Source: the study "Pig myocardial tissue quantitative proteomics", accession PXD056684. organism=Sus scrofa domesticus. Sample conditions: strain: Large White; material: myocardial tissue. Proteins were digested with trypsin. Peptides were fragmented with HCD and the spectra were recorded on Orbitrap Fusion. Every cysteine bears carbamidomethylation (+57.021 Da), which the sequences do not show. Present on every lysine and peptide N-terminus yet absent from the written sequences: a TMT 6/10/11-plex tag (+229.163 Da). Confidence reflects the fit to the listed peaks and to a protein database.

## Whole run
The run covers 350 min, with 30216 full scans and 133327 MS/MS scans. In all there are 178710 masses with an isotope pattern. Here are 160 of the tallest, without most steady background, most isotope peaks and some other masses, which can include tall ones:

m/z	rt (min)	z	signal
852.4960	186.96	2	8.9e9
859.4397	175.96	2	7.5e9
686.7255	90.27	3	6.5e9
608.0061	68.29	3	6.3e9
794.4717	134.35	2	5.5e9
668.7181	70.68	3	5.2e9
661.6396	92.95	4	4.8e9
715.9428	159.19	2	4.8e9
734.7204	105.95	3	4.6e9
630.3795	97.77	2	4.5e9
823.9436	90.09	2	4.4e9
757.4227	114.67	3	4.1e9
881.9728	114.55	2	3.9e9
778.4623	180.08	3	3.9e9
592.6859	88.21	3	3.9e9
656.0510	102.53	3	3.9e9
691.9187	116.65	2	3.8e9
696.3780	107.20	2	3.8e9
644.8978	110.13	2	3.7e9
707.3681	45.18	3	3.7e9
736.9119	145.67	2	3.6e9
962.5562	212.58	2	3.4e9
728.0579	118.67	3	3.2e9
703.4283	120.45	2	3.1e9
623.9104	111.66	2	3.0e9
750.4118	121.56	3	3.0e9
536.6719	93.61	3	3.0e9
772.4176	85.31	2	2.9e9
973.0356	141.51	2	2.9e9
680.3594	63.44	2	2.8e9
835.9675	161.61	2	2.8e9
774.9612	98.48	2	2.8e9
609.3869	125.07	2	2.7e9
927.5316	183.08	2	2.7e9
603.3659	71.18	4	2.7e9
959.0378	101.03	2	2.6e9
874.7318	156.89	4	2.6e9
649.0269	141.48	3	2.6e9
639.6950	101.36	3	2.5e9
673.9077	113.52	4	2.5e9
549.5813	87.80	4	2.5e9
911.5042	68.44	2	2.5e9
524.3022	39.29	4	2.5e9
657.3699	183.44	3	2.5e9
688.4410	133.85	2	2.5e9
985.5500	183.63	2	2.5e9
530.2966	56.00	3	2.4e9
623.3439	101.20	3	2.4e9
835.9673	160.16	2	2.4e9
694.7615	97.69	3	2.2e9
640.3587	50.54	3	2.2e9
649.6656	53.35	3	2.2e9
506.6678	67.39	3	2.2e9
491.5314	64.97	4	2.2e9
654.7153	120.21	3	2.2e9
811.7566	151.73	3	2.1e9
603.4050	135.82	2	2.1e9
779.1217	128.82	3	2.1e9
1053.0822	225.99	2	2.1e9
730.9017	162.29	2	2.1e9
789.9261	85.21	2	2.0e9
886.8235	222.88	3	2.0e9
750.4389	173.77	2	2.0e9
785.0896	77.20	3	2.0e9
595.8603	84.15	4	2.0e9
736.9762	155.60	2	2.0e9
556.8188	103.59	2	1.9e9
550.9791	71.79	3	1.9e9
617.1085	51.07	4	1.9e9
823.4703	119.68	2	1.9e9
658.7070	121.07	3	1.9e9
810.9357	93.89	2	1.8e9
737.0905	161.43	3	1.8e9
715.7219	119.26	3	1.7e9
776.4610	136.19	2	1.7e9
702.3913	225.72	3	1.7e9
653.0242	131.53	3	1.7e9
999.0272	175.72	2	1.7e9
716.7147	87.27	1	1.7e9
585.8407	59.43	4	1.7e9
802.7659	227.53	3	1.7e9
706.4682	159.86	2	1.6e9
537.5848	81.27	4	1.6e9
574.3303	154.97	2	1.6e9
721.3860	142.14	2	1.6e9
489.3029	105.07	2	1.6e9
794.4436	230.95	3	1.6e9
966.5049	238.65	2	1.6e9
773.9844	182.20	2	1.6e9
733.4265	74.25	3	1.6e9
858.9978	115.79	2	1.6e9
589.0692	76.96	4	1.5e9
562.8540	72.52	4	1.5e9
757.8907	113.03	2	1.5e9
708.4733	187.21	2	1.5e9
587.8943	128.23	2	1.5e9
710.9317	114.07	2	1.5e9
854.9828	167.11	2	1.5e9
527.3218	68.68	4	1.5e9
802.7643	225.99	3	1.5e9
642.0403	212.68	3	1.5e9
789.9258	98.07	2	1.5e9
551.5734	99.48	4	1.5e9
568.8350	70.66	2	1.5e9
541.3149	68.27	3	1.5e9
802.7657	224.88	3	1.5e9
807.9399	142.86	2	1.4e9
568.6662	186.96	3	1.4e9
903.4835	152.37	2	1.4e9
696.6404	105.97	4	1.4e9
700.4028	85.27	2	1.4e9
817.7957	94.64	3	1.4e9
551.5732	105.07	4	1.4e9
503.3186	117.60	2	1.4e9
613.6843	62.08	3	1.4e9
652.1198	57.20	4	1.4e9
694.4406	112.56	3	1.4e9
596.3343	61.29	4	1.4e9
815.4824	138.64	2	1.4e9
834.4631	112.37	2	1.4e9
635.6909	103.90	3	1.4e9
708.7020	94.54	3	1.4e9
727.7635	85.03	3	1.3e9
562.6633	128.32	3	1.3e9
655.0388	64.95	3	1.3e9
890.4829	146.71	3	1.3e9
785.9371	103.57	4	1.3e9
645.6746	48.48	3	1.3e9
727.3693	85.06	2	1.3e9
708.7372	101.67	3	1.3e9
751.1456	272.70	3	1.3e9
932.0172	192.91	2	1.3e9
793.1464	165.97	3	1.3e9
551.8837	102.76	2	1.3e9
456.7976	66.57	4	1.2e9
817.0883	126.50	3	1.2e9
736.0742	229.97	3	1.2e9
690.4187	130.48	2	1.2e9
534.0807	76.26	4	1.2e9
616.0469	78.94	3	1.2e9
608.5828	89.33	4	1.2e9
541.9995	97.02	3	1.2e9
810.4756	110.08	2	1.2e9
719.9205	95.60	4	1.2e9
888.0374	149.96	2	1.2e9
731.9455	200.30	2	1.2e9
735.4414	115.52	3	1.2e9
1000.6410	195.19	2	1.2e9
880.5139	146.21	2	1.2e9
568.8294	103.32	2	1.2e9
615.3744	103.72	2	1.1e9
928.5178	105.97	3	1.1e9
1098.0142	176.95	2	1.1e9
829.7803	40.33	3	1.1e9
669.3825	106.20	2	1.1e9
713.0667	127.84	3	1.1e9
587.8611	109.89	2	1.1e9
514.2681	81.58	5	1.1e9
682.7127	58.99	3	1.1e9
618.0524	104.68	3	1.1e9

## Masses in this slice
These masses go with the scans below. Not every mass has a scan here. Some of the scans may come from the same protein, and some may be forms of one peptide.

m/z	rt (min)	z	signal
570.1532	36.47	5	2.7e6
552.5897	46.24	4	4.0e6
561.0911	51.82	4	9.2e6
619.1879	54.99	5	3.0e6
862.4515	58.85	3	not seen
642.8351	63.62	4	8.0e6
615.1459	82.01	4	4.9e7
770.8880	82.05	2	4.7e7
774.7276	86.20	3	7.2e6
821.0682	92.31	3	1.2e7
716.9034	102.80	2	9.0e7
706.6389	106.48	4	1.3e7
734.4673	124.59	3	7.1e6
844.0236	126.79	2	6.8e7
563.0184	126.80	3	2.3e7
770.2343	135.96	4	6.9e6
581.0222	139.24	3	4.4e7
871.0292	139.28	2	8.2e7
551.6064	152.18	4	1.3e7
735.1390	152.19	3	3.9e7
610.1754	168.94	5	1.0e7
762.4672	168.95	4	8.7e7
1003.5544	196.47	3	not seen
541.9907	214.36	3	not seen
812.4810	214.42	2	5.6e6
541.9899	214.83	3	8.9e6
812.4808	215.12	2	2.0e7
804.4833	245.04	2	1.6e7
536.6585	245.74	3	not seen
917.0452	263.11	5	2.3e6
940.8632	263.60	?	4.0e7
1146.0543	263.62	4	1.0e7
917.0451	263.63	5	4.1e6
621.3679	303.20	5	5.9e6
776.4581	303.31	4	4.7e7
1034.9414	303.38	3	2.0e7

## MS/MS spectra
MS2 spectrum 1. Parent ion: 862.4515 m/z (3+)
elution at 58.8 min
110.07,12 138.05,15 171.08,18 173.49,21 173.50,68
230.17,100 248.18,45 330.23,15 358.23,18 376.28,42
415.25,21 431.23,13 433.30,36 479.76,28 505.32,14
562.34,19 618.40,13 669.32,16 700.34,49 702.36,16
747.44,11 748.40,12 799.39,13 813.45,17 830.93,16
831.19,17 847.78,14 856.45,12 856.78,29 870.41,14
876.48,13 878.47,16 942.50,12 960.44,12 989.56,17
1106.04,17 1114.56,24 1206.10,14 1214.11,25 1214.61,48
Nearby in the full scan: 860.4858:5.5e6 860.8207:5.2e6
Peptide: QSQEEETHRLEIEEIEK
Certainty: 99%
Other candidates: none found
From: Titin (A0A480SN35)
Peaks accounted for: {"immonium H": 110.07, "cleaved tag": 230.17, "a1": 330.23, "b1": 358.23, "y1": 376.28, "y2": 505.32, "y3": 618.40, "b9-17(2+)": 669.32, "b4": 702.36, "y4": 747.44, "y11(2+)": 813.45, "parent-18(3+)": 856.45, "parent-17(3+)": 856.78, "y5": 876.48, "y13(2+)": 942.50, "b6": 960.44, "y6": 989.56, "y16-17(2+)": 1106.04, "y16(2+)": 1114.56}

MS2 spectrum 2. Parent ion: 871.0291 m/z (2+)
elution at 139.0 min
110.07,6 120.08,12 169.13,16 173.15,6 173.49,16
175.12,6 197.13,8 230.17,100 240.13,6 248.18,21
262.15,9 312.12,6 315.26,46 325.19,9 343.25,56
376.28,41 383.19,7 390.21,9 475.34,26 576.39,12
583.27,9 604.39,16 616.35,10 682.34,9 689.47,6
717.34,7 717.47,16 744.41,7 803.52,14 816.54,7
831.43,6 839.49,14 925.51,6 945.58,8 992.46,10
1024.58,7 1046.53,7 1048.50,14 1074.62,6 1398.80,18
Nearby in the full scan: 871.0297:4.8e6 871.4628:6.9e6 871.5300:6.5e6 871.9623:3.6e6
Peptide: IPVQEEVIEVK
Certainty: 99%
Other candidates: none found
From: Titin (A0A480SN35)
Peaks accounted for: {"internal PV-28": 169.13, "internal PV": 197.13, "cleaved tag": 230.17, "a1": 315.26, "internal PVQ": 325.19, "b1": 343.25, "y1": 376.28, "y2": 475.34, "internal PVQEE": 583.27, "y3": 604.39, "internal PVQEEV": 682.34, "y4": 717.47, "y5": 816.54, "b6": 925.51, "y6": 945.58, "b7": 1024.58, "y7": 1074.62, "y10": 1398.80}

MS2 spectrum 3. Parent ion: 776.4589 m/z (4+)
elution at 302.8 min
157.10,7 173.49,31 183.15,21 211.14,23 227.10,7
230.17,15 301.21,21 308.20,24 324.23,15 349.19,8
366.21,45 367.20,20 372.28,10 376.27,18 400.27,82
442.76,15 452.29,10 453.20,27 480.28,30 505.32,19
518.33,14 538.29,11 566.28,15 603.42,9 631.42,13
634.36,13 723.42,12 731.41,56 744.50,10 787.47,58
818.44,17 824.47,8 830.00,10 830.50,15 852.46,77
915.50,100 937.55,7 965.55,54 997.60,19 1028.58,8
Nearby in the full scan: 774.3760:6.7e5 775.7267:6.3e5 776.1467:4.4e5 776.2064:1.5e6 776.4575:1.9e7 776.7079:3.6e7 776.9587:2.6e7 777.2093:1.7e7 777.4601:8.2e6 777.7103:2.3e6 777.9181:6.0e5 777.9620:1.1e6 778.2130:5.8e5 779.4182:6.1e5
Peptide: AVPPEEIPPTAIPPIPLLLPSPEEK
Certainty: 99%
Other candidates: none found
From: Titin (A0A480SN35)
Peaks accounted for: {"internal IP-28": 183.15, "internal IP": 211.14, "internal PE": 227.10, "cleaved tag": 230.17, "b1": 301.21, "internal IPP": 308.20, "internal IPL": 324.23, "y4(2+)": 366.21, "internal PPTA": 367.20, "a2": 372.28, "y1": 376.27, "b2": 400.27, "internal PPEE": 453.20, "internal PPTAI": 480.28, "y2": 505.32, "internal PPIPL": 518.33, "internal PPEEI": 566.28, "internal PPIPLL": 631.42, "y3": 634.36, "b5": 723.42, "y4": 731.41, "y5": 818.44, "a6": 824.47, "y13(2+)": 830.00, "y13(2+) iso1": 830.50, "b6": 852.46, "y6": 915.50, "a7": 937.55, "b7": 965.55, "y7": 1028.58}

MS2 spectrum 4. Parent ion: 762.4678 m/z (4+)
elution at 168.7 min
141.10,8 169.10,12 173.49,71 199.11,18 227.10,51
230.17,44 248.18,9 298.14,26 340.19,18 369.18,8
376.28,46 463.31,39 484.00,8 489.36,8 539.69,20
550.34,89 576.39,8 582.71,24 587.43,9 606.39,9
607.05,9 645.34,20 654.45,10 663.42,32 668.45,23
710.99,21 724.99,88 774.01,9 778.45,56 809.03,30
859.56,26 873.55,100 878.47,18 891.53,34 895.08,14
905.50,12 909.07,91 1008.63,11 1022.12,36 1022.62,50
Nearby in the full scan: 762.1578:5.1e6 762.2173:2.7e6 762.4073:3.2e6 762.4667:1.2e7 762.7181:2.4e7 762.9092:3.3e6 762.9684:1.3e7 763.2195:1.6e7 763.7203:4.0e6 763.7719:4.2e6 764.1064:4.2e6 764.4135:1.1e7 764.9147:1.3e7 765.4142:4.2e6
Peptide: KPLRPTALIPAEAPEIIDISSK
Certainty: 99%
Other candidates: none found
From: Titin (A0A480SN35)
Peaks accounted for: {"internal PA-28": 141.10, "internal PA": 169.10, "internal PT": 199.11, "internal PE": 227.10, "cleaved tag": 230.17, "internal PAE": 298.14, "internal PEI": 340.19, "internal PAEA": 369.18, "y1": 376.28, "y2": 463.31, "b11(3+)": 539.69, "y3": 550.34, "b6(2+)": 576.39, "b12(3+)": 582.71, "b1": 587.43, "b13(3+)": 606.39, "y4": 663.42, "b8(2+)": 668.45, "b9(2+)": 724.99, "y5": 778.45, "b11(2+)": 809.03, "b12(2+)": 873.55, "y6": 891.53, "b13(2+)": 909.07, "b15(2+)": 1022.12, "b15(2+) iso1": 1022.62}

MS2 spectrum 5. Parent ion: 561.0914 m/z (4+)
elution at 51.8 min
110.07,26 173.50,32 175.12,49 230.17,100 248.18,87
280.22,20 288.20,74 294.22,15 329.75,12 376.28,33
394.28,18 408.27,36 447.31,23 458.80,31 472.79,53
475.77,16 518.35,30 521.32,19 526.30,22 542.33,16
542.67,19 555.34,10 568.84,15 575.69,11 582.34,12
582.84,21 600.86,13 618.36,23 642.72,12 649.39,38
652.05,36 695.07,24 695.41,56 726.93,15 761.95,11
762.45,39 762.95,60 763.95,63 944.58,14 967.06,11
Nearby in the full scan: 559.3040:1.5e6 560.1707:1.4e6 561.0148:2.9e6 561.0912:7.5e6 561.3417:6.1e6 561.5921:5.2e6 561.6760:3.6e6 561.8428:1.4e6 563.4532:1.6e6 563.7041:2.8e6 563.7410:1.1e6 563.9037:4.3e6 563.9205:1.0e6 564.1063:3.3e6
Peptide: KVEEPPEKVTEIR
Certainty: 99%
Other candidates: none found
From: Titin (A0A480SN35)
Peaks accounted for: {"y1": 175.12, "cleaved tag": 230.17, "y2": 288.20, "b1(2+)": 294.22, "b3(2+)": 408.27, "b4(2+)": 472.79, "b5(2+)": 521.32, "b8(3+)": 542.33, "b8(3+) iso1": 542.67, "y8(2+)": 600.86, "y9(2+)": 649.39, "b11(3+)": 652.05, "b4": 944.58}

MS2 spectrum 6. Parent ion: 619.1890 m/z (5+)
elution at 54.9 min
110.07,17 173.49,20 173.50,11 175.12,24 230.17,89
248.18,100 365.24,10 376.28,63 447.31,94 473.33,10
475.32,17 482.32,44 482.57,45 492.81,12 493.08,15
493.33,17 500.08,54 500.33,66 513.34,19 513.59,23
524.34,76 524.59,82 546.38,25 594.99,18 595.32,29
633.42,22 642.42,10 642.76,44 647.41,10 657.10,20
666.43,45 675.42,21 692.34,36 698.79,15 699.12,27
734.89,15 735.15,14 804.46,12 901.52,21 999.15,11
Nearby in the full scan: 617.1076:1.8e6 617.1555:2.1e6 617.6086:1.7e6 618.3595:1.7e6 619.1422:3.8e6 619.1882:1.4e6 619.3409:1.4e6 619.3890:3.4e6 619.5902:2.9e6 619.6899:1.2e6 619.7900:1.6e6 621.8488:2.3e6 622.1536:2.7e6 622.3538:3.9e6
Peptide: KVVAKPKEEAPPPEEVAK
Certainty: 99%
Other candidates: none found
From: Titin (A0A480SN35)
Peaks accounted for: {"cleaved tag": 230.17, "y1": 376.28, "y2": 447.31, "y3": 546.38, "b9(3+)": 642.76, "b10(3+)": 666.43, "y4": 675.42, "b11(3+)": 698.79, "b11(3+) iso1": 699.12, "y5": 804.46, "y6": 901.52, "b10(2+)": 999.15}

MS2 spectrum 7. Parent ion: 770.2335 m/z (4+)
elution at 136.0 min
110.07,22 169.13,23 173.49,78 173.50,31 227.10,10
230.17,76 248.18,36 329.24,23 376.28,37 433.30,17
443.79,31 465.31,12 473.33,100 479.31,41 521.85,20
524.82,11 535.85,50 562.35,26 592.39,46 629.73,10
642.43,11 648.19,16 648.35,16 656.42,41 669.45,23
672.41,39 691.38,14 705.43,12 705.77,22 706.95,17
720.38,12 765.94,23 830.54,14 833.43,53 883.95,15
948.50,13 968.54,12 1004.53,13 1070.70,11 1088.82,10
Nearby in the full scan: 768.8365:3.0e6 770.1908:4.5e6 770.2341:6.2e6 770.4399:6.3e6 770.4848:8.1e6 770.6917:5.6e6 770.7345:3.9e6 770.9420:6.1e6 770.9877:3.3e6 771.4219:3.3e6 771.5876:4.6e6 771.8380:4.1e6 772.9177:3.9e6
Peptide: VPEPPKKPVPEEVVPVPVPK
Certainty: 90%
Other candidates: none found
From: Titin (A0A480SN35)
Peaks accounted for: {"cleaved tag": 230.17, "b1": 329.24, "y1": 376.28, "y2": 473.33, "y4": 669.45, "b12(3+)": 672.41, "b13(3+)": 705.43, "b13(3+) iso1": 705.77, "b9(2+)": 830.54}

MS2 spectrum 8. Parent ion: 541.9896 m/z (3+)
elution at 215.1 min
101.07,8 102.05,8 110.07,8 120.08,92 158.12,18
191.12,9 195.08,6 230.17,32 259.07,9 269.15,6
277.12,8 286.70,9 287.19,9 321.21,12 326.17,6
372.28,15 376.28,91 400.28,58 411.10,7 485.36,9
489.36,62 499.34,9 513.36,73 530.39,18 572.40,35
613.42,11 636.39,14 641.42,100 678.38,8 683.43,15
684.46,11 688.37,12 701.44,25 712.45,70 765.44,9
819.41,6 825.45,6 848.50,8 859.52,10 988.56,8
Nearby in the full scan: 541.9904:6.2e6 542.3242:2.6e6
Peptide: GLLQAFEM[Oxidation]LK
Certainty: 99%
Other candidates: none found
From: Titin (A0A480SN35)
Peaks accounted for: {"immonium Q": 101.07, "immonium E": 102.05, "immonium F": 120.08, "cleaved tag": 230.17, "internal FE": 277.12, "b1": 287.19, "a2": 372.28, "y1": 376.28, "b2": 400.28, "a3": 485.36, "y2": 489.36, "b3": 513.36, "y3-64": 572.40, "a4": 613.42, "y3": 636.39, "b4": 641.42, "a5": 684.46, "y4-64": 701.44, "b5": 712.45, "y4": 765.44, "y5-64": 848.50, "b6": 859.52, "b7": 988.56}

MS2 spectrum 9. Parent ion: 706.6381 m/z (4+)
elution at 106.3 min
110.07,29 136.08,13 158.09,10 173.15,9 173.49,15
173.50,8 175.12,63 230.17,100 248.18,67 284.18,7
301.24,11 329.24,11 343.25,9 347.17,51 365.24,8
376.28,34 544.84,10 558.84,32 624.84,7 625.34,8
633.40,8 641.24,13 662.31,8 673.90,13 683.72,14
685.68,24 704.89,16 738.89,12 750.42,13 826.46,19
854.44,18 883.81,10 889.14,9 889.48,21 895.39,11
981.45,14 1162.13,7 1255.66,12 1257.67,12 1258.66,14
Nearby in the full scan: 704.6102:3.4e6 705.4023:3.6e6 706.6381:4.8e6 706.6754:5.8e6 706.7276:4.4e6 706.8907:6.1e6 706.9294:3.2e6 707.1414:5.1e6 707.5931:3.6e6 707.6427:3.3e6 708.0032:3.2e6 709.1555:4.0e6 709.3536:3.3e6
Peptide: GTEKLEPSDKFEISIDGDR
Certainty: 90%
Other candidates: none found
From: Titin (A0A480SN35)
Peaks accounted for: {"y1-17": 158.09, "y1": 175.12, "cleaved tag": 230.17, "y3": 347.17, "b6(2+)": 558.84, "y6": 662.31, "b12(3+)": 683.72, "y10(2+)": 704.89, "b14(3+)": 750.42, "b16(3+)": 826.46, "y13(2+)": 854.44, "b18(3+)": 883.81}

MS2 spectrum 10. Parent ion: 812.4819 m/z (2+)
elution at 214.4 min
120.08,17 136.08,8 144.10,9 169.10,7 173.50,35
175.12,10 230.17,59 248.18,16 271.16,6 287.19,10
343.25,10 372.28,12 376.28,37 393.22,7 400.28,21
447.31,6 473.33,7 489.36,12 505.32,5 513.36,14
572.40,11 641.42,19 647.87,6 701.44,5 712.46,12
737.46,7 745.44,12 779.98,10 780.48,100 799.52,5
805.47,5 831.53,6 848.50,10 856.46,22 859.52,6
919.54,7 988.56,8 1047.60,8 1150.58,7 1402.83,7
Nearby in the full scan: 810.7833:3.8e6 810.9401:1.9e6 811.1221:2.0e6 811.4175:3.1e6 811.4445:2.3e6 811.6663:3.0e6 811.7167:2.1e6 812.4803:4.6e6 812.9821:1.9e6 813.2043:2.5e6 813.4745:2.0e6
The same neutral mass as scan 8, in a different charge state. Recurring here: scan 8's b2, b3, b4, b5, b6, b7, y1 and y2.
Peptide: GLLQAFEM[Oxidation]LK
Certainty: 99%
Other candidates: none found
From: Titin (A0A480SN35)
Peaks accounted for: {"immonium F": 120.08, "cleaved tag": 230.17, "b1": 287.19, "a2": 372.28, "y1": 376.28, "b2": 400.28, "y2": 489.36, "b3": 513.36, "y3-64": 572.40, "b4": 641.42, "y4-64": 701.44, "b5": 712.46, "parent-64(2+)": 780.48, "a6": 831.53, "y5-64": 848.50, "b6": 859.52, "y6-64": 919.54, "b7": 988.56, "y7-64": 1047.60}

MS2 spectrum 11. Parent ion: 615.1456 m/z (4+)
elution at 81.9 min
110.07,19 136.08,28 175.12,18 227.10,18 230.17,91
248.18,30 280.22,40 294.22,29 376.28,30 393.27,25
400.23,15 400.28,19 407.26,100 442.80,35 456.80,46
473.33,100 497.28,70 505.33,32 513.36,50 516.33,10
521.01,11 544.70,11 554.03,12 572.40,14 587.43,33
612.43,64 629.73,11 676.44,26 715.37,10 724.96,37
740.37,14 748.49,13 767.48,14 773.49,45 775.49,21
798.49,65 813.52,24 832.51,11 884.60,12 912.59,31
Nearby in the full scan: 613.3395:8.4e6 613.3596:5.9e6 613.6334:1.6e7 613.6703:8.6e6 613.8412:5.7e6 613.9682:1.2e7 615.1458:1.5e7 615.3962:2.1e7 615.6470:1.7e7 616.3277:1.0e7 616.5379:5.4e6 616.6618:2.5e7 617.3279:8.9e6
Peptide: KPEPPPVKVPEVPK
Certainty: 99%
Other candidates: none found
From: Titin (A0A480SN35)
Peaks accounted for: {"cleaved tag": 230.17, "b1(2+)": 294.22, "y1": 376.28, "b3(2+)": 407.26, "y2": 473.33, "b8(3+)": 521.01, "b9(3+)": 554.03, "y3": 572.40, "b1": 587.43, "internal PPPVK": 748.49, "y5": 798.49, "b3": 813.52}

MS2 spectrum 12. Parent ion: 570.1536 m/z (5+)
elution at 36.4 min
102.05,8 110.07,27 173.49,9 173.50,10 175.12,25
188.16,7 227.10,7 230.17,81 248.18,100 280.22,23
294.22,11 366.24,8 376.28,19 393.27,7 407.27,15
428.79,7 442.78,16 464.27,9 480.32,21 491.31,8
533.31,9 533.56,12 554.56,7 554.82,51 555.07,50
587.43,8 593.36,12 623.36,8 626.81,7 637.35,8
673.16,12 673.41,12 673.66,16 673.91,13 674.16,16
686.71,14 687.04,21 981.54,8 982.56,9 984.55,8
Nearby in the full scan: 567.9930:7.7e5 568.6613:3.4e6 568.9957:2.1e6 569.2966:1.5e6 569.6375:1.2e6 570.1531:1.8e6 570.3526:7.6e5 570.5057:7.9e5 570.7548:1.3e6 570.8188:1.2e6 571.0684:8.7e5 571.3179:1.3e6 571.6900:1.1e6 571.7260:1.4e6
Peptide: KPEAPPPKEPEPEKK
Certainty: 99%
Other candidates: none found
From: Titin (A0A480SN35)
Peaks accounted for: {"immonium E": 102.05, "cleaved tag": 230.17, "b1(2+)": 294.22, "y1": 376.28, "b3(2+)": 407.27, "b4(2+)": 442.78, "y4(2+)": 480.32, "b5(2+)": 491.31, "b1": 587.43, "y6(2+)": 593.36}

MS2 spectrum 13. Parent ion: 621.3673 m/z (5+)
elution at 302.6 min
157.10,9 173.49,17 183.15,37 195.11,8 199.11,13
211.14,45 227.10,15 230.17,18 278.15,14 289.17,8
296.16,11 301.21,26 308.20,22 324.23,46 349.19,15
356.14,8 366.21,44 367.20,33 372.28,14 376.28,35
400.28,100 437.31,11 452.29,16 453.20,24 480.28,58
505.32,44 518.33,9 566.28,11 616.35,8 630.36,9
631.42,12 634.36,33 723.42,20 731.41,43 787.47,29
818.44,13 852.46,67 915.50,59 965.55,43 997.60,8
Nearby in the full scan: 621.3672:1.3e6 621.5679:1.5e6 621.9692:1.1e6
Same neutral mass as scan 3, in a different charge state and at about the same time. The peaks in common include that scan's b7, y1, y2, y3, y4, y4(2+), y5 and y6.
Peptide: AVPPEEIPPTAIPPIPLLLPSPEEK
Certainty: 90%
Other candidates: none found
From: Titin (A0A480SN35)
Peaks accounted for: {"internal IP-28": 183.15, "internal PP": 195.11, "internal PT": 199.11, "internal IP": 211.14, "internal PE": 227.10, "cleaved tag": 230.17, "internal PPT-18": 278.15, "internal PPT": 296.16, "b1": 301.21, "internal IPP": 308.20, "internal IPL": 324.23, "internal PEE": 356.14, "y4(2+)": 366.21, "internal PPTA": 367.20, "a2": 372.28, "y1": 376.28, "b2": 400.28, "internal IPLL": 437.31, "internal PPEE": 453.20, "internal PPTAI": 480.28, "y2": 505.32, "internal PPIPL": 518.33, "internal PPEEI": 566.28, "y3-18": 616.35, "internal PPIPLL": 631.42, "y3": 634.36, "b5": 723.42, "y4": 731.41, "y5": 818.44, "b6": 852.46, "y6": 915.50, "b7": 965.55}

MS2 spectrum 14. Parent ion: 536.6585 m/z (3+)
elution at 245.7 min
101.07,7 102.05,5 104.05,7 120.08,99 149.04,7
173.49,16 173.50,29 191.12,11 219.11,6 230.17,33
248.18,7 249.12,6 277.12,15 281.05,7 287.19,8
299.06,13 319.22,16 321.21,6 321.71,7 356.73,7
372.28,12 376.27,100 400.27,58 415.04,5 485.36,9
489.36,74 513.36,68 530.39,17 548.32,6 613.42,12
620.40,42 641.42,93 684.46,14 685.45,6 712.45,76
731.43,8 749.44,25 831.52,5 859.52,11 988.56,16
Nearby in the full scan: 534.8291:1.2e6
Relative to scan 8, this peptide measures about 15.99 Da lighter. Shared peaks include scan 8's b2, b3, b4, b5, b6, b7, y1 and y2. Moved by the same mass: scan 8's y3 to 620.40, y4 to 749.44.
Peptide: GLLQAFEMLK
Certainty: 99%
Other candidates: none found
From: Titin (A0A480SN35)
Peaks accounted for: {"immonium Q": 101.07, "immonium E": 102.05, "immonium M": 104.05, "immonium F": 120.08, "internal AF-28": 191.12, "internal AF": 219.11, "cleaved tag": 230.17, "internal FE-28": 249.12, "internal FE": 277.12, "b1": 287.19, "a2": 372.28, "y1": 376.27, "b2": 400.27, "a3": 485.36, "y2": 489.36, "b3": 513.36, "a4": 613.42, "y3": 620.40, "b4": 641.42, "a5": 684.46, "b5": 712.45, "y4-18": 731.43, "y4": 749.44, "a6": 831.52, "b6": 859.52, "b7": 988.56}

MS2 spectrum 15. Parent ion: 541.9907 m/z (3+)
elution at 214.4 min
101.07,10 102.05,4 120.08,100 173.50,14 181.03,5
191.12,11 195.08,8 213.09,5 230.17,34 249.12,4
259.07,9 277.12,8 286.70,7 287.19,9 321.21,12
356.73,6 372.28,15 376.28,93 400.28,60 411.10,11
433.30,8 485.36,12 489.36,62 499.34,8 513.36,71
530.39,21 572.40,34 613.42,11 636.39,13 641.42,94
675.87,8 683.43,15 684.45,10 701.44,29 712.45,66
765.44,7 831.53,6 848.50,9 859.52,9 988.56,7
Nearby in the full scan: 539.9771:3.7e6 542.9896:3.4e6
The same neutral mass as scan 10, in a different charge state and at about the same time. The peaks in common include that scan's b2, b3, b4, b5, b6, b7, y1 and y2.
Peptide: GLLQAFEM[Oxidation]LK
Certainty: 99%
Other candidates: none found
From: Titin (A0A480SN35)
Peaks accounted for: {"immonium Q": 101.07, "immonium E": 102.05, "immonium F": 120.08, "cleaved tag": 230.17, "internal FE-28": 249.12, "internal FE": 277.12, "b1": 287.19, "a2": 372.28, "y1": 376.28, "b2": 400.28, "a3": 485.36, "y2": 489.36, "b3": 513.36, "y3-64": 572.40, "a4": 613.42, "y3": 636.39, "b4": 641.42, "a5": 684.45, "y4-64": 701.44, "b5": 712.45, "y4": 765.44, "a6": 831.53, "y5-64": 848.50, "b6": 859.52, "b7": 988.56}

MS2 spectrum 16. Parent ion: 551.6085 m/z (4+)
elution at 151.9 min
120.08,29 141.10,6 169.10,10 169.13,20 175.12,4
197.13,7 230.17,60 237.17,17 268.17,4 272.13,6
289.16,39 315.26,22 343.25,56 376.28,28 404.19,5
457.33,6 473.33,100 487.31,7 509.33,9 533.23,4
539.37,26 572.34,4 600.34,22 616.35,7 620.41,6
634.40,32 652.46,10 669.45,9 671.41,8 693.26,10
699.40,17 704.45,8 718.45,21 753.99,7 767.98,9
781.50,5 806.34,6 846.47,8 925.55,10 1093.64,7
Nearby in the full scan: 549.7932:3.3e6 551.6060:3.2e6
Peptide: IPVLEEKPAVPVPK
Certainty: 99%
Other candidates: none found
From: Titin (A0A480SN35)
Peaks accounted for: {"internal PA-28": 141.10, "internal PA": 169.10, "internal PV-28": 169.13, "internal PV": 197.13, "cleaved tag": 230.17, "y2(2+)": 237.17, "internal PAV": 268.17, "a1": 315.26, "b1": 343.25, "y1": 376.28, "y2": 473.33, "internal EK": 487.31, "b3": 539.37, "internal EEK": 616.35, "b7(2+)": 634.40, "b4": 652.46, "y4": 669.45, "b9(2+)": 718.45, "b10(2+)": 767.98, "b5": 781.50, "internal PVLEEK": 925.55}

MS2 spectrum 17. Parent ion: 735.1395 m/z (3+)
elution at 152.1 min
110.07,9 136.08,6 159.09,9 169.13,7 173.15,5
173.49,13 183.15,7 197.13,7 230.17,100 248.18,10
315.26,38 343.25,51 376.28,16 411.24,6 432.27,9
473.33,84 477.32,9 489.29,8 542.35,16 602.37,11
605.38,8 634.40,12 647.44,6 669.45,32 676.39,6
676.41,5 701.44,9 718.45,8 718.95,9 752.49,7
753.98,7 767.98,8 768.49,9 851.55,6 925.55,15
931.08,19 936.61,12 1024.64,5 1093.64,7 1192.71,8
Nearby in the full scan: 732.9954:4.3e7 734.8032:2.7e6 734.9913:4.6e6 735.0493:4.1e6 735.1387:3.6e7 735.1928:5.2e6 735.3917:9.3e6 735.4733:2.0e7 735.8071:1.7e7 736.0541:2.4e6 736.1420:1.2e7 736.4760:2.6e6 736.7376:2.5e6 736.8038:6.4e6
Same neutral mass as scan 16, at another charge and at about the same time. Recurring here: scan 16's b1, b7(2+), b9(2+), b10(2+), y1, y2 and y4.
Peptide: IPVLEEKPAVPVPK
Certainty: 99%
Other candidates: none found
From: Titin (A0A480SN35)
Peaks accounted for: {"internal PV-28": 169.13, "internal PV": 197.13, "cleaved tag": 230.17, "a1": 315.26, "b1": 343.25, "y1": 376.28, "y2": 473.33, "b7(2+)": 634.40, "y8(2+)": 647.44, "y4": 669.45, "b9(2+)": 718.45, "b9(2+) iso1": 718.95, "b10(2+)": 767.98, "b10(2+) iso1": 768.49, "internal PVLEEK": 925.55, "y13(2+)": 931.08, "y7": 936.61}

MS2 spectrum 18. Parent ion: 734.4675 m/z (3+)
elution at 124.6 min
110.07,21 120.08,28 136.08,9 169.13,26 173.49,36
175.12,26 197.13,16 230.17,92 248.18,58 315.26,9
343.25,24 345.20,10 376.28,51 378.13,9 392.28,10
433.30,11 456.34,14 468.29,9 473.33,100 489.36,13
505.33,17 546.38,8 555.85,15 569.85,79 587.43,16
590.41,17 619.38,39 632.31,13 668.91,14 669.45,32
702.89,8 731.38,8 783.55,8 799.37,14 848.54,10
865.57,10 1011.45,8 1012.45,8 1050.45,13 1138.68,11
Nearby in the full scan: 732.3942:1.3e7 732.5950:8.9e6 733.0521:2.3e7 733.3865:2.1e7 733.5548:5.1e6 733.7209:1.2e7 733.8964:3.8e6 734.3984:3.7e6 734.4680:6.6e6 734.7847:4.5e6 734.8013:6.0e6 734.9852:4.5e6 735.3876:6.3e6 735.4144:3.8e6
Relative to scan 7, the neutral mass is about 876.52 Da lighter. The peaks in common include scan 7's y1, y2 and y4. Moved by the same mass, divided by the ion's charge: that scan's b9(2+) to 392.28 (b3(2+) here).
Peptide: KPVPEEVVPVPVPK
Certainty: 99%
Other candidates: none found
From: Titin (A0A480SN35)
Peaks accounted for: {"internal PV-28": 169.13, "internal PV": 197.13, "cleaved tag": 230.17, "y1": 376.28, "b3(2+)": 392.28, "y2": 473.33, "b5(2+)": 505.33, "b6(2+)": 569.85, "b1": 587.43, "b7(2+)": 619.38, "b8(2+)": 668.91, "y4": 669.45, "b3": 783.55, "y6-17": 848.54, "y6": 865.57, "b6": 1138.68}

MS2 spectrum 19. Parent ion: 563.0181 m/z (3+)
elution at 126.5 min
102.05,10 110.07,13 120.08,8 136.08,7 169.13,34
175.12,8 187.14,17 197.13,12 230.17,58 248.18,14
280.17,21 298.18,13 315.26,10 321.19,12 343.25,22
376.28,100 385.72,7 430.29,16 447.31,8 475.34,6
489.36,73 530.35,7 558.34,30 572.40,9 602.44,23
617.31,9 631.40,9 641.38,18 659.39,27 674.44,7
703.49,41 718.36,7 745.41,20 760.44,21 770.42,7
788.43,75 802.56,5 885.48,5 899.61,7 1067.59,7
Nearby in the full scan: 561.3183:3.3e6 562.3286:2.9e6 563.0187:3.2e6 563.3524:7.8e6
Peptide: LSQTEPVTLIK
Certainty: 99%
Other candidates: none found
From: Titin (A0A480SN35)
Peaks accounted for: {"immonium E": 102.05, "internal PV-28": 169.13, "internal PV": 197.13, "cleaved tag": 230.17, "internal PVT-18": 280.17, "internal PVT": 298.18, "a1": 315.26, "b1": 343.25, "y1": 376.28, "b2": 430.29, "y2": 489.36, "a3": 530.35, "b3": 558.34, "y3": 602.44, "a4": 631.40, "b4-18": 641.38, "b4": 659.39, "y4": 703.49, "a5": 760.44, "b5-18": 770.42, "b5": 788.43, "y5": 802.56, "b6": 885.48, "y6": 899.61, "b8-18": 1067.59}

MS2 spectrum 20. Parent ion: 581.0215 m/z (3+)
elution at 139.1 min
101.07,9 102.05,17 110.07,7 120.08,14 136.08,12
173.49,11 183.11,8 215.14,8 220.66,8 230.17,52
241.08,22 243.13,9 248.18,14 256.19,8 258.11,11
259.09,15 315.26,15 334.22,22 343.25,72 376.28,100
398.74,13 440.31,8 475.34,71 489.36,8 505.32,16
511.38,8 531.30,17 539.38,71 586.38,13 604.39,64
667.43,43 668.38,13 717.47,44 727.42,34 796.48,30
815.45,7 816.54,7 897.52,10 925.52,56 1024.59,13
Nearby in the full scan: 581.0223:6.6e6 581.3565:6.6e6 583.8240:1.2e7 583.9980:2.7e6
The same neutral mass as scan 2, at another charge and at about the same time. The peaks in common include that scan's b1, b6, b7, y1, y2, y3, y4 and y5.
Peptide: IPVQEEVIEVK
Certainty: 99%
Other candidates: none found
From: Titin (A0A480SN35)
Peaks accounted for: {"immonium Q": 101.07, "immonium E": 102.05, "internal IE-28": 215.14, "cleaved tag": 230.17, "internal EE-18": 241.08, "internal IE": 243.13, "internal QE": 258.11, "internal EE": 259.09, "a1": 315.26, "b1": 343.25, "y1": 376.28, "b2": 440.31, "y2": 475.34, "a3": 511.38, "b3": 539.38, "y3-18": 586.38, "y3": 604.39, "b4": 667.43, "y4": 717.47, "b5": 796.48, "y5": 816.54, "a6": 897.52, "b6": 925.52, "b7": 1024.59}

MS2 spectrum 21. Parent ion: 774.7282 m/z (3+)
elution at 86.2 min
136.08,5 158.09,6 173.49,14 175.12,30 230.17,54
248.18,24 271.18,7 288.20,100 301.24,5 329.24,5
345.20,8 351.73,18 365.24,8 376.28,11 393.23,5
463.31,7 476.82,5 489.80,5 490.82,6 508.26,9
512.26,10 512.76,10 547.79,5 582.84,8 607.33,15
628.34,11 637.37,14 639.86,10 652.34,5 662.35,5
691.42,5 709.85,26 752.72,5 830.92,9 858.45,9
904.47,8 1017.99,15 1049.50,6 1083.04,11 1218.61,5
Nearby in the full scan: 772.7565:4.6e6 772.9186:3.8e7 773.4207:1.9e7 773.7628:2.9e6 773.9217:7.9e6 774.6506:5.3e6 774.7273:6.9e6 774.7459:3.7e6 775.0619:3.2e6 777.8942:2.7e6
Peptide: YTCKYEDLETSADLR
Certainty: 90%
Other candidates: none found
From: Titin (A0A480SN35)
Peaks accounted for: {"immonium Y": 136.08, "y1-17": 158.09, "y1": 175.12, "cleaved tag": 230.17, "y2-17": 271.18, "y2": 288.20, "a1": 365.24, "b1": 393.23, "b6(2+)": 652.34, "y6": 662.35, "b7(2+)": 709.85, "b9(2+)": 830.92, "y8": 904.47, "b13(2+)": 1017.99}

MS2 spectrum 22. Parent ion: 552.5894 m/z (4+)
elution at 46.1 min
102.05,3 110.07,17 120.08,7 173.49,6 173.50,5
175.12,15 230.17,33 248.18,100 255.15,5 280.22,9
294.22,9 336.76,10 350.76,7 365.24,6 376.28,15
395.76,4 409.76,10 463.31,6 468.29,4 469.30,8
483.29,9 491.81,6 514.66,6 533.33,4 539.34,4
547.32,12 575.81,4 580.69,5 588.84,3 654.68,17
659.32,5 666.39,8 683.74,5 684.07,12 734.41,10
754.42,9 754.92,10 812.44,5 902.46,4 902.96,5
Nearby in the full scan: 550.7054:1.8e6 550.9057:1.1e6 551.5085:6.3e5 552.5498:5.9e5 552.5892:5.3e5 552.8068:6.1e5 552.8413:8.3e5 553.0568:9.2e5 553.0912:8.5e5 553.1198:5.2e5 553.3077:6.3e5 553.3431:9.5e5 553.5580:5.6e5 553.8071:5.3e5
Peptide: KIPEEKEPTPVPR
Certainty: 90%
Other candidates: none found
From: Titin (A0A480SN35)
Peaks accounted for: {"immonium E": 102.05, "y1": 175.12, "cleaved tag": 230.17, "y2-17": 255.15, "b1(2+)": 294.22, "b2(2+)": 350.76, "y4": 468.29, "b7(3+)": 514.66, "b9(3+)": 580.69, "y6": 666.39, "y11(2+)": 754.42, "y11(2+) iso1": 754.92}

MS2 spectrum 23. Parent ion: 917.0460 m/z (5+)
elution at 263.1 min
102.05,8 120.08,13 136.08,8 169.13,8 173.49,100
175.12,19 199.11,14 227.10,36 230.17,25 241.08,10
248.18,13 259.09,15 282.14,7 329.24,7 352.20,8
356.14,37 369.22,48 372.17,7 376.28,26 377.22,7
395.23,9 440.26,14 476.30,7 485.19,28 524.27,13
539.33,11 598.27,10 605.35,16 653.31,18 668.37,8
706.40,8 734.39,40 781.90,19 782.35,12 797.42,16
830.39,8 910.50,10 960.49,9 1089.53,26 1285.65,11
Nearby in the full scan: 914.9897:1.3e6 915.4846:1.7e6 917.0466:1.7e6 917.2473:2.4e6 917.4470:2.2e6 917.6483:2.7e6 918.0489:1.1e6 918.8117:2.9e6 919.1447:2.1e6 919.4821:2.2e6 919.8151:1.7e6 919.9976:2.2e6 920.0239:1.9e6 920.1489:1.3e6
Peptide: VFEEPEEPVPEEEIPEEPPSIEEEPPSIEEIEEVAPPR
Certainty: 90%
Other candidates: none found
From: Titin (A0A480SN35)
Peaks accounted for: {"immonium E": 102.05, "immonium F": 120.08, "y1": 175.12, "cleaved tag": 230.17, "internal PPS": 282.14, "b1": 329.24, "y3-17": 352.20, "internal EEP": 356.14, "y3": 369.22, "internal EEI": 372.17, "internal PPSI": 395.23, "y4": 440.26, "b2": 476.30, "internal EEPE": 485.19, "internal PPSIE": 524.27, "y5": 539.33, "internal PEEEI": 598.27, "b3": 605.35, "internal PPSIEE": 653.31, "y6": 668.37, "a4": 706.40, "b4": 734.39, "y14(2+)": 781.90, "y7": 797.42, "y8": 910.50, "b6": 960.49, "b7": 1089.53, "b9": 1285.65}

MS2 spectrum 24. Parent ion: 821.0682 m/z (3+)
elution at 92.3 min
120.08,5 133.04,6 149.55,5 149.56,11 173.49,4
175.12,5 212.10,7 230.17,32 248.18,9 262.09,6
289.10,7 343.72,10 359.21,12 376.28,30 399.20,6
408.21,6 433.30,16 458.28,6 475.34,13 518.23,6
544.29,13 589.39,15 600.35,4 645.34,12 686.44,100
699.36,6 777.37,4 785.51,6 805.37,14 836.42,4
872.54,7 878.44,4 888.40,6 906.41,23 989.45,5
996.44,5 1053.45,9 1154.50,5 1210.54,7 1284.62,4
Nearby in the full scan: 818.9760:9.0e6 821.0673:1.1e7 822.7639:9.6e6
Peptide: EGQTCTM[Oxidation]TCQFSVPNVK
Certainty: 99%
Other candidates: none found
From: Titin (A0A480SN35)
Peaks accounted for: {"immonium F": 120.08, "immonium C(cam)": 133.04, "internal PN": 212.10, "cleaved tag": 230.17, "internal TC": 262.09, "internal CQ": 289.10, "y4(2+)": 343.72, "b1": 359.21, "y1": 376.28, "y2": 475.34, "b3": 544.29, "y3": 589.39, "b4": 645.34, "y4": 686.44, "a5": 777.37, "y5": 785.51, "b5": 805.37, "y6": 872.54, "b6-18": 888.40, "b6": 906.41, "b7-64": 989.45, "b7": 1053.45, "b8": 1154.50}

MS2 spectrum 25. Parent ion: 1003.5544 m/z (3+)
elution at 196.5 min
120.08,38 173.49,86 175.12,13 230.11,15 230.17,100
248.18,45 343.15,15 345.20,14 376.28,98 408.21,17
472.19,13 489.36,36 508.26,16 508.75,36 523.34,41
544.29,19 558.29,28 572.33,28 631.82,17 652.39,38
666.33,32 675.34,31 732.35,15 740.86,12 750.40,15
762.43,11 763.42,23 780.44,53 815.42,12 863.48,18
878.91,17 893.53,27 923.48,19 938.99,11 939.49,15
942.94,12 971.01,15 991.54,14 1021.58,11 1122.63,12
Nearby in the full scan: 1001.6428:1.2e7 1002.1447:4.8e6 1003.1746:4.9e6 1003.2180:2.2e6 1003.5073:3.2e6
Peptide: DIENQTVLKDDDAVFEIDIK with an M+1 precursor
Certainty: 40%
Other candidates: none found
From: Titin (A0A480SN35), if the peptide is right
Peaks accounted for: {"immonium F": 120.08, "cleaved tag": 230.17, "b1": 345.20, "y1": 376.28, "y2": 489.36}

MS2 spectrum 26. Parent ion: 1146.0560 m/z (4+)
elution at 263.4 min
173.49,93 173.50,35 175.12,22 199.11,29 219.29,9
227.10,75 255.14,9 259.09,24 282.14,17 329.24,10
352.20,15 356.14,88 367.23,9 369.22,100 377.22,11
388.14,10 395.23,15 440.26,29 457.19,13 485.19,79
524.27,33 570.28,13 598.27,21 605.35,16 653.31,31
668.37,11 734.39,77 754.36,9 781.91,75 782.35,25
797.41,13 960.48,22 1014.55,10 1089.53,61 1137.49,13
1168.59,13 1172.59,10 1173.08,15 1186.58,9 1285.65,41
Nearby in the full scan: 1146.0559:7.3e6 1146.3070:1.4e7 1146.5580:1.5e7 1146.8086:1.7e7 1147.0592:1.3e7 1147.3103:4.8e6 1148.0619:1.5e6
The same neutral mass as scan 23, at another charge and at about the same time. Recurring here: scan 23's b7, b9, y1, y3, y4, y6, y7 and y14(2+).
Peptide: VFEEPEEPVPEEEIPEEPPSIEEEPPSIEEIEEVAPPR
Certainty: 90%
Other candidates: none found
From: Titin (A0A480SN35)
Peaks accounted for: {"y1": 175.12, "internal EP-28": 199.11, "internal EP": 227.10, "y2-17": 255.14, "internal EE": 259.09, "internal PPS": 282.14, "b1": 329.24, "y3-17": 352.20, "internal EEP": 356.14, "y3": 369.22, "internal EEE": 388.14, "internal PPSI": 395.23, "y4": 440.26, "internal EEPE": 485.19, "internal PPSIE": 524.27, "internal PEEEI": 598.27, "b3": 605.35, "internal PPSIEE": 653.31, "y6": 668.37, "b4": 734.39, "y14(2+)": 781.91, "y7": 797.41, "b6": 960.48, "b7": 1089.53, "y10": 1168.59, "b8": 1186.58, "b9": 1285.65}

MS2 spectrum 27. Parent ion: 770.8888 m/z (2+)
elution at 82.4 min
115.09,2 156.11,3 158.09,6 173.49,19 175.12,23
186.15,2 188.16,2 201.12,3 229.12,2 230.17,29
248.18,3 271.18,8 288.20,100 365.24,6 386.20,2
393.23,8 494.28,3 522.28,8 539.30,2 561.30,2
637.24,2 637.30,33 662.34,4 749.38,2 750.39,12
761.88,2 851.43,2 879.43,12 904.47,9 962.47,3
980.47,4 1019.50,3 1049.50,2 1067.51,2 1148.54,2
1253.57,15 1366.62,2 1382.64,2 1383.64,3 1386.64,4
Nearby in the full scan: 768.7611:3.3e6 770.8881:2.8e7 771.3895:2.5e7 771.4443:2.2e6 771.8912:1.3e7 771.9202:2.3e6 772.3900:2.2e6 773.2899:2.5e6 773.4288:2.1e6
Against scan 21, this peptide measures about 781.40 Da lighter. Recurring here: scan 21's b1, y1, y2, y6 and y8.
Peptide: YEDLETSADLR
Certainty: 99%
Other candidates: none found
From: Titin (A0A480SN35)
Peaks accounted for: {"y1-17": 158.09, "y1": 175.12, "internal DL-28": 201.12, "internal DL": 229.12, "cleaved tag": 230.17, "y2-17": 271.18, "y2": 288.20, "a1": 365.24, "y3-17": 386.20, "b1": 393.23, "a2": 494.28, "b2": 522.28, "y5": 561.30, "b3": 637.30, "y6": 662.34, "b4": 750.39, "parent-18(2+)": 761.88, "a5": 851.43, "b5": 879.43, "y8": 904.47, "b6-18": 962.47, "b6": 980.47, "y9": 1019.50, "b7-18": 1049.50, "b7": 1067.51, "y10": 1148.54, "b9": 1253.57}

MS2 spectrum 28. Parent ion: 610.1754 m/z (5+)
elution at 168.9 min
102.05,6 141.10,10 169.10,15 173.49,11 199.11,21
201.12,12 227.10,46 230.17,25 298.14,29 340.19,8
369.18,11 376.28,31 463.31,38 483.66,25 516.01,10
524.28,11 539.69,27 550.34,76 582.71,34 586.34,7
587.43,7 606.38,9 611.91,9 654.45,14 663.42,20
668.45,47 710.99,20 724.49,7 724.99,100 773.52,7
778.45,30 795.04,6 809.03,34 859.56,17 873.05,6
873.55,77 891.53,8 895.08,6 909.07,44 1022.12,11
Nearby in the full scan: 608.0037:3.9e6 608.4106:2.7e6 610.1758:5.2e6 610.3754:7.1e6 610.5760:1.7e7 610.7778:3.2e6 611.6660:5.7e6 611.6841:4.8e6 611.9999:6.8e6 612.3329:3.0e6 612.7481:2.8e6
The same neutral mass as scan 4, at another charge and at about the same time. Recurring here: scan 4's b13(3+), b15(2+), y1, y2, y3, y4, y5 and y6.
Peptide: KPLRPTALIPAEAPEIIDISSK
Certainty: 99%
Other candidates: none found
From: Titin (A0A480SN35)
Peaks accounted for: {"immonium E": 102.05, "internal PA-28": 141.10, "internal PA": 169.10, "internal PT": 199.11, "internal IS": 201.12, "internal PE": 227.10, "cleaved tag": 230.17, "internal PAE": 298.14, "internal PEI": 340.19, "internal PAEA": 369.18, "y1": 376.28, "y2": 463.31, "b9(3+)": 483.66, "b10(3+)": 516.01, "b11(3+)": 539.69, "y3": 550.34, "b12(3+)": 582.71, "b1": 587.43, "b13(3+)": 606.38, "b7(2+)": 611.91, "y4": 663.42, "b8(2+)": 668.45, "b9(2+)": 724.99, "b10(2+)": 773.52, "y5": 778.45, "b11(2+)": 809.03, "b12(2+)": 873.55, "y6": 891.53, "b13(2+)": 909.07, "b15(2+)": 1022.12}

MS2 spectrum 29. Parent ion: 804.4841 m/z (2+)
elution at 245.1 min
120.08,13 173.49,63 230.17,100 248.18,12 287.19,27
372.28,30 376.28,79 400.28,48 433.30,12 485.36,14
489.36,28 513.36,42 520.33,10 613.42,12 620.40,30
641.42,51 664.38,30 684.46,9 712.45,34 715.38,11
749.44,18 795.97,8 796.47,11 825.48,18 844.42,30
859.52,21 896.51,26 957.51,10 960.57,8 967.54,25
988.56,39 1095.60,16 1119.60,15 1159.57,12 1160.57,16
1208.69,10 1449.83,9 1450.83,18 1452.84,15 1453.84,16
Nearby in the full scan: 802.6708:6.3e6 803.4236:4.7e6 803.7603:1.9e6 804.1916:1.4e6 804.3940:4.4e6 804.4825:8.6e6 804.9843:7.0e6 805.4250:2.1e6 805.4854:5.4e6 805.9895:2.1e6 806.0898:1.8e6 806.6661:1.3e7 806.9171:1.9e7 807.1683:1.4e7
The same neutral mass as scan 14, at another charge. Recurring here: that scan's b4, b5, b6, b7, y1, y2, y3 and y4.
Peptide: GLLQAFEMLK
Certainty: 99%
Other candidates: none found
From: Titin (A0A480SN35)
Peaks accounted for: {"immonium F": 120.08, "cleaved tag": 230.17, "b1": 287.19, "a2": 372.28, "y1": 376.28, "b2": 400.28, "a3": 485.36, "y2": 489.36, "b3": 513.36, "a4": 613.42, "y3": 620.40, "b4": 641.42, "a5": 684.46, "b5": 712.45, "y4": 749.44, "parent-17(2+)": 795.97, "parent-17(2+) iso1": 796.47, "b6": 859.52, "y5": 896.51, "a7": 960.57, "y6": 967.54, "b7": 988.56, "y7": 1095.60, "b8": 1119.60, "y8": 1208.69}

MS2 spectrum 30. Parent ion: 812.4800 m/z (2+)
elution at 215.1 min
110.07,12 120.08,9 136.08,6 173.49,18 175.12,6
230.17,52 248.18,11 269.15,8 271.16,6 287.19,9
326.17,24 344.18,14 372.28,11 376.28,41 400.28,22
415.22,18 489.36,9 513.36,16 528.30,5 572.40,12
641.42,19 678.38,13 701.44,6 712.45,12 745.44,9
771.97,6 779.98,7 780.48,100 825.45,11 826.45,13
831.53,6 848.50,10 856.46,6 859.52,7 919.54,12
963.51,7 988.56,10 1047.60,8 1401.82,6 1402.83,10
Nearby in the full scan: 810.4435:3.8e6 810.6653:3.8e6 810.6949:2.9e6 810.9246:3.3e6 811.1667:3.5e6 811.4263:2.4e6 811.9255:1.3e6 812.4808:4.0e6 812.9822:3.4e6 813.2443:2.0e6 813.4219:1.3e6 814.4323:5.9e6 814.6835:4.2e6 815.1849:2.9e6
The same neutral mass as scan 8, in a different charge state and at about the same time. Recurring here: scan 8's b2, b3, b4, b5, b6, b7, y1 and y2.
Peptide: GLLQAFEM[Oxidation]LK
Certainty: 99%
Other candidates: none found
From: Titin (A0A480SN35)
Peaks accounted for: {"immonium F": 120.08, "cleaved tag": 230.17, "b1": 287.19, "a2": 372.28, "y1": 376.28, "b2": 400.28, "y2": 489.36, "b3": 513.36, "y3-64": 572.40, "b4": 641.42, "y4-64": 701.44, "b5": 712.45, "parent-64(2+)": 780.48, "a6": 831.53, "y5-64": 848.50, "b6": 859.52, "y6-64": 919.54, "b7": 988.56, "y7-64": 1047.60}

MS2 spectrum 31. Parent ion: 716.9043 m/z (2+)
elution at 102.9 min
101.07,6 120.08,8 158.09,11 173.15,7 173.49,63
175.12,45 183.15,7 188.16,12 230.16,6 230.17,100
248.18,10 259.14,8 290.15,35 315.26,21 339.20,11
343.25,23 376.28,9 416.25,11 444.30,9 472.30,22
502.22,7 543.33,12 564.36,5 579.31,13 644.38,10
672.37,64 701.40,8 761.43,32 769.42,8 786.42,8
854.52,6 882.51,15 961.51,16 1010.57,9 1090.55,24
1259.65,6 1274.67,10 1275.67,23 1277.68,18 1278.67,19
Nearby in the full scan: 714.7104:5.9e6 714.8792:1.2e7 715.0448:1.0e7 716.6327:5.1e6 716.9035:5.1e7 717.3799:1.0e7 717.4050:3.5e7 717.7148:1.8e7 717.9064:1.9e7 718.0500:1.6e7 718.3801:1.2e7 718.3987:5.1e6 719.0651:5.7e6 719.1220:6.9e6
Peptide: IEAEPIQFTR
Certainty: 99%
Other candidates: none found
From: Titin (A0A480SN35)
Peaks accounted for: {"immonium Q": 101.07, "immonium F": 120.08, "y1-17": 158.09, "y1": 175.12, "cleaved tag": 230.17, "y2-17": 259.14, "a1": 315.26, "internal PIQ": 339.20, "b1": 343.25, "a2": 444.30, "b2": 472.30, "b3": 543.33, "a4": 644.38, "b4": 672.37, "y6": 761.43, "b5": 769.42, "a6": 854.52, "b6": 882.51, "y8": 961.51, "b7": 1010.57, "y9": 1090.55}

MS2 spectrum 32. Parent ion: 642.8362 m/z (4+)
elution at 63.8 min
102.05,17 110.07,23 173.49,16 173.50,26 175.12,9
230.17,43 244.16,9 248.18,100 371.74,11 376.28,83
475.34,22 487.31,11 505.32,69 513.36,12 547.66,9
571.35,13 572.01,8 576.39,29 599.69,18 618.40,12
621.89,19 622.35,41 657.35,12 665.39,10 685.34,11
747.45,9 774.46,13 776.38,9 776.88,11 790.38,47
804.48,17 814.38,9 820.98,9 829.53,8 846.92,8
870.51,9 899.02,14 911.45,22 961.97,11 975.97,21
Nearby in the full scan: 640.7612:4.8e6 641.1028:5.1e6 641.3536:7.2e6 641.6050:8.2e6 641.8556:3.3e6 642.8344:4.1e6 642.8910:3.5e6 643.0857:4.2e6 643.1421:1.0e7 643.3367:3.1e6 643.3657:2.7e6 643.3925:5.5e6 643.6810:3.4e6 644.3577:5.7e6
Peptide: Q[Ammonia-loss]SQEEETHRLEIEEIEK
Certainty: 35%
Other candidates: QSQ[Ammonia-loss]EEETHRLEIEEIEK, 35%
Positional isomers that this scan does not fully resolve.
From: Titin (A0A480SN35), if the peptide is right
Fragments explained for the leading candidate: {"immonium E": 102.05, "immonium H": 110.07, "cleaved tag": 230.17, "y2-18(2+)": 244.16, "y1": 376.28, "y2-18": 487.31, "y2": 505.32, "y3": 618.40, "b4": 685.34, "y4": 747.45, "b11(2+)": 790.38, "b5": 814.38, "b12(2+)": 846.92, "b13(2+)": 911.45, "b14(2+)": 975.97}

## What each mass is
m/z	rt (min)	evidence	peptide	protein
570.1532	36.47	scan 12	KPEAPPPKEPEPEKK	Titin (A0A480SN35)
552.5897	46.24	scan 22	KIPEEKEPTPVPR	Titin (A0A480SN35)
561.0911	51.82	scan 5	KVEEPPEKVTEIR	Titin (A0A480SN35)
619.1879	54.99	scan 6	KVVAKPKEEAPPPEEVAK	Titin (A0A480SN35)
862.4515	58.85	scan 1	QSQEEETHRLEIEEIEK	Titin (A0A480SN35)
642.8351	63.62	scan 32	Q[Ammonia-loss]SQEEETHRLEIEEIEK (only a guess)	Titin (A0A480SN35), if the peptide is right
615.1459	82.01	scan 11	KPEPPPVKVPEVPK	Titin (A0A480SN35)
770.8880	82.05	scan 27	YEDLETSADLR	Titin (A0A480SN35)
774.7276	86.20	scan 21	YTCKYEDLETSADLR	Titin (A0A480SN35)
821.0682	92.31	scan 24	EGQTCTM[Oxidation]TCQFSVPNVK	Titin (A0A480SN35)
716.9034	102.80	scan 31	IEAEPIQFTR	Titin (A0A480SN35)
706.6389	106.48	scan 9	GTEKLEPSDKFEISIDGDR	Titin (A0A480SN35)
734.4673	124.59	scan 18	KPVPEEVVPVPVPK	Titin (A0A480SN35)
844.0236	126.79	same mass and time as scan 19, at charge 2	LSQTEPVTLIK	Titin (A0A480SN35)
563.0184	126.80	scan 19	LSQTEPVTLIK	Titin (A0A480SN35)
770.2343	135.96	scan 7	VPEPPKKPVPEEVVPVPVPK	Titin (A0A480SN35)
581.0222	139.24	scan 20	IPVQEEVIEVK	Titin (A0A480SN35)
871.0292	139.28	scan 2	IPVQEEVIEVK	Titin (A0A480SN35)
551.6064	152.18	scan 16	IPVLEEKPAVPVPK	Titin (A0A480SN35)
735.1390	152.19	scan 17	IPVLEEKPAVPVPK	Titin (A0A480SN35)
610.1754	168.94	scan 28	KPLRPTALIPAEAPEIIDISSK	Titin (A0A480SN35)
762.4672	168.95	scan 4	KPLRPTALIPAEAPEIIDISSK	Titin (A0A480SN35)
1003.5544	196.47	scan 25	DIENQTVLKDDDAVFEIDIK with an M+1 precursor (only a guess)	Titin (A0A480SN35), if the peptide is right
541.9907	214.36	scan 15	GLLQAFEM[Oxidation]LK	Titin (A0A480SN35)
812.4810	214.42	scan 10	GLLQAFEM[Oxidation]LK	Titin (A0A480SN35)
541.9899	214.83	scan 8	GLLQAFEM[Oxidation]LK	Titin (A0A480SN35)
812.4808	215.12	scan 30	GLLQAFEM[Oxidation]LK	Titin (A0A480SN35)
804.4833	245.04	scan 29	GLLQAFEMLK	Titin (A0A480SN35)
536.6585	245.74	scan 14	GLLQAFEMLK	Titin (A0A480SN35)
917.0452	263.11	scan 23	VFEEPEEPVPEEEIPEEPPSIEEEPPSIEEIEEVAPPR	Titin (A0A480SN35)
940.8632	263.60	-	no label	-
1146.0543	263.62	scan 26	VFEEPEEPVPEEEIPEEPPSIEEEPPSIEEIEEVAPPR	Titin (A0A480SN35)
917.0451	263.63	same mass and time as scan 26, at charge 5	VFEEPEEPVPEEEIPEEPPSIEEEPPSIEEIEEVAPPR	Titin (A0A480SN35)
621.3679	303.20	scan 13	AVPPEEIPPTAIPPIPLLLPSPEEK	Titin (A0A480SN35)
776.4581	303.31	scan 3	AVPPEEIPPTAIPPIPLLLPSPEEK	Titin (A0A480SN35)
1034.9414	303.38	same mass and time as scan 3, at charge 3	AVPPEEIPPTAIPPIPLLLPSPEEK	Titin (A0A480SN35)

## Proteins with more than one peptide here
- Scans 1, 2, 3, 4, 5, 6, 7, 8, 9, 10, 11, 12, 13, 14, 15, 16, 17, 18, 19, 20, 21, 22, 23, 24, 26, 27, 28, 29, 30 and 31: 20 peptides of Titin (A0A480SN35). These scans cover residues 4072-4098, 4117-4127, 4160-4178, 4225-4241, 4281-4305, 4418-4442, 4462-4501, 4689-4699, 4757-4776, 5020-5032, 5242-5254, 5263-5300, 5542-5555, 5610-5623 and 5681-5695 of its 28113 residues. Scans 25 and 32 may belong here too.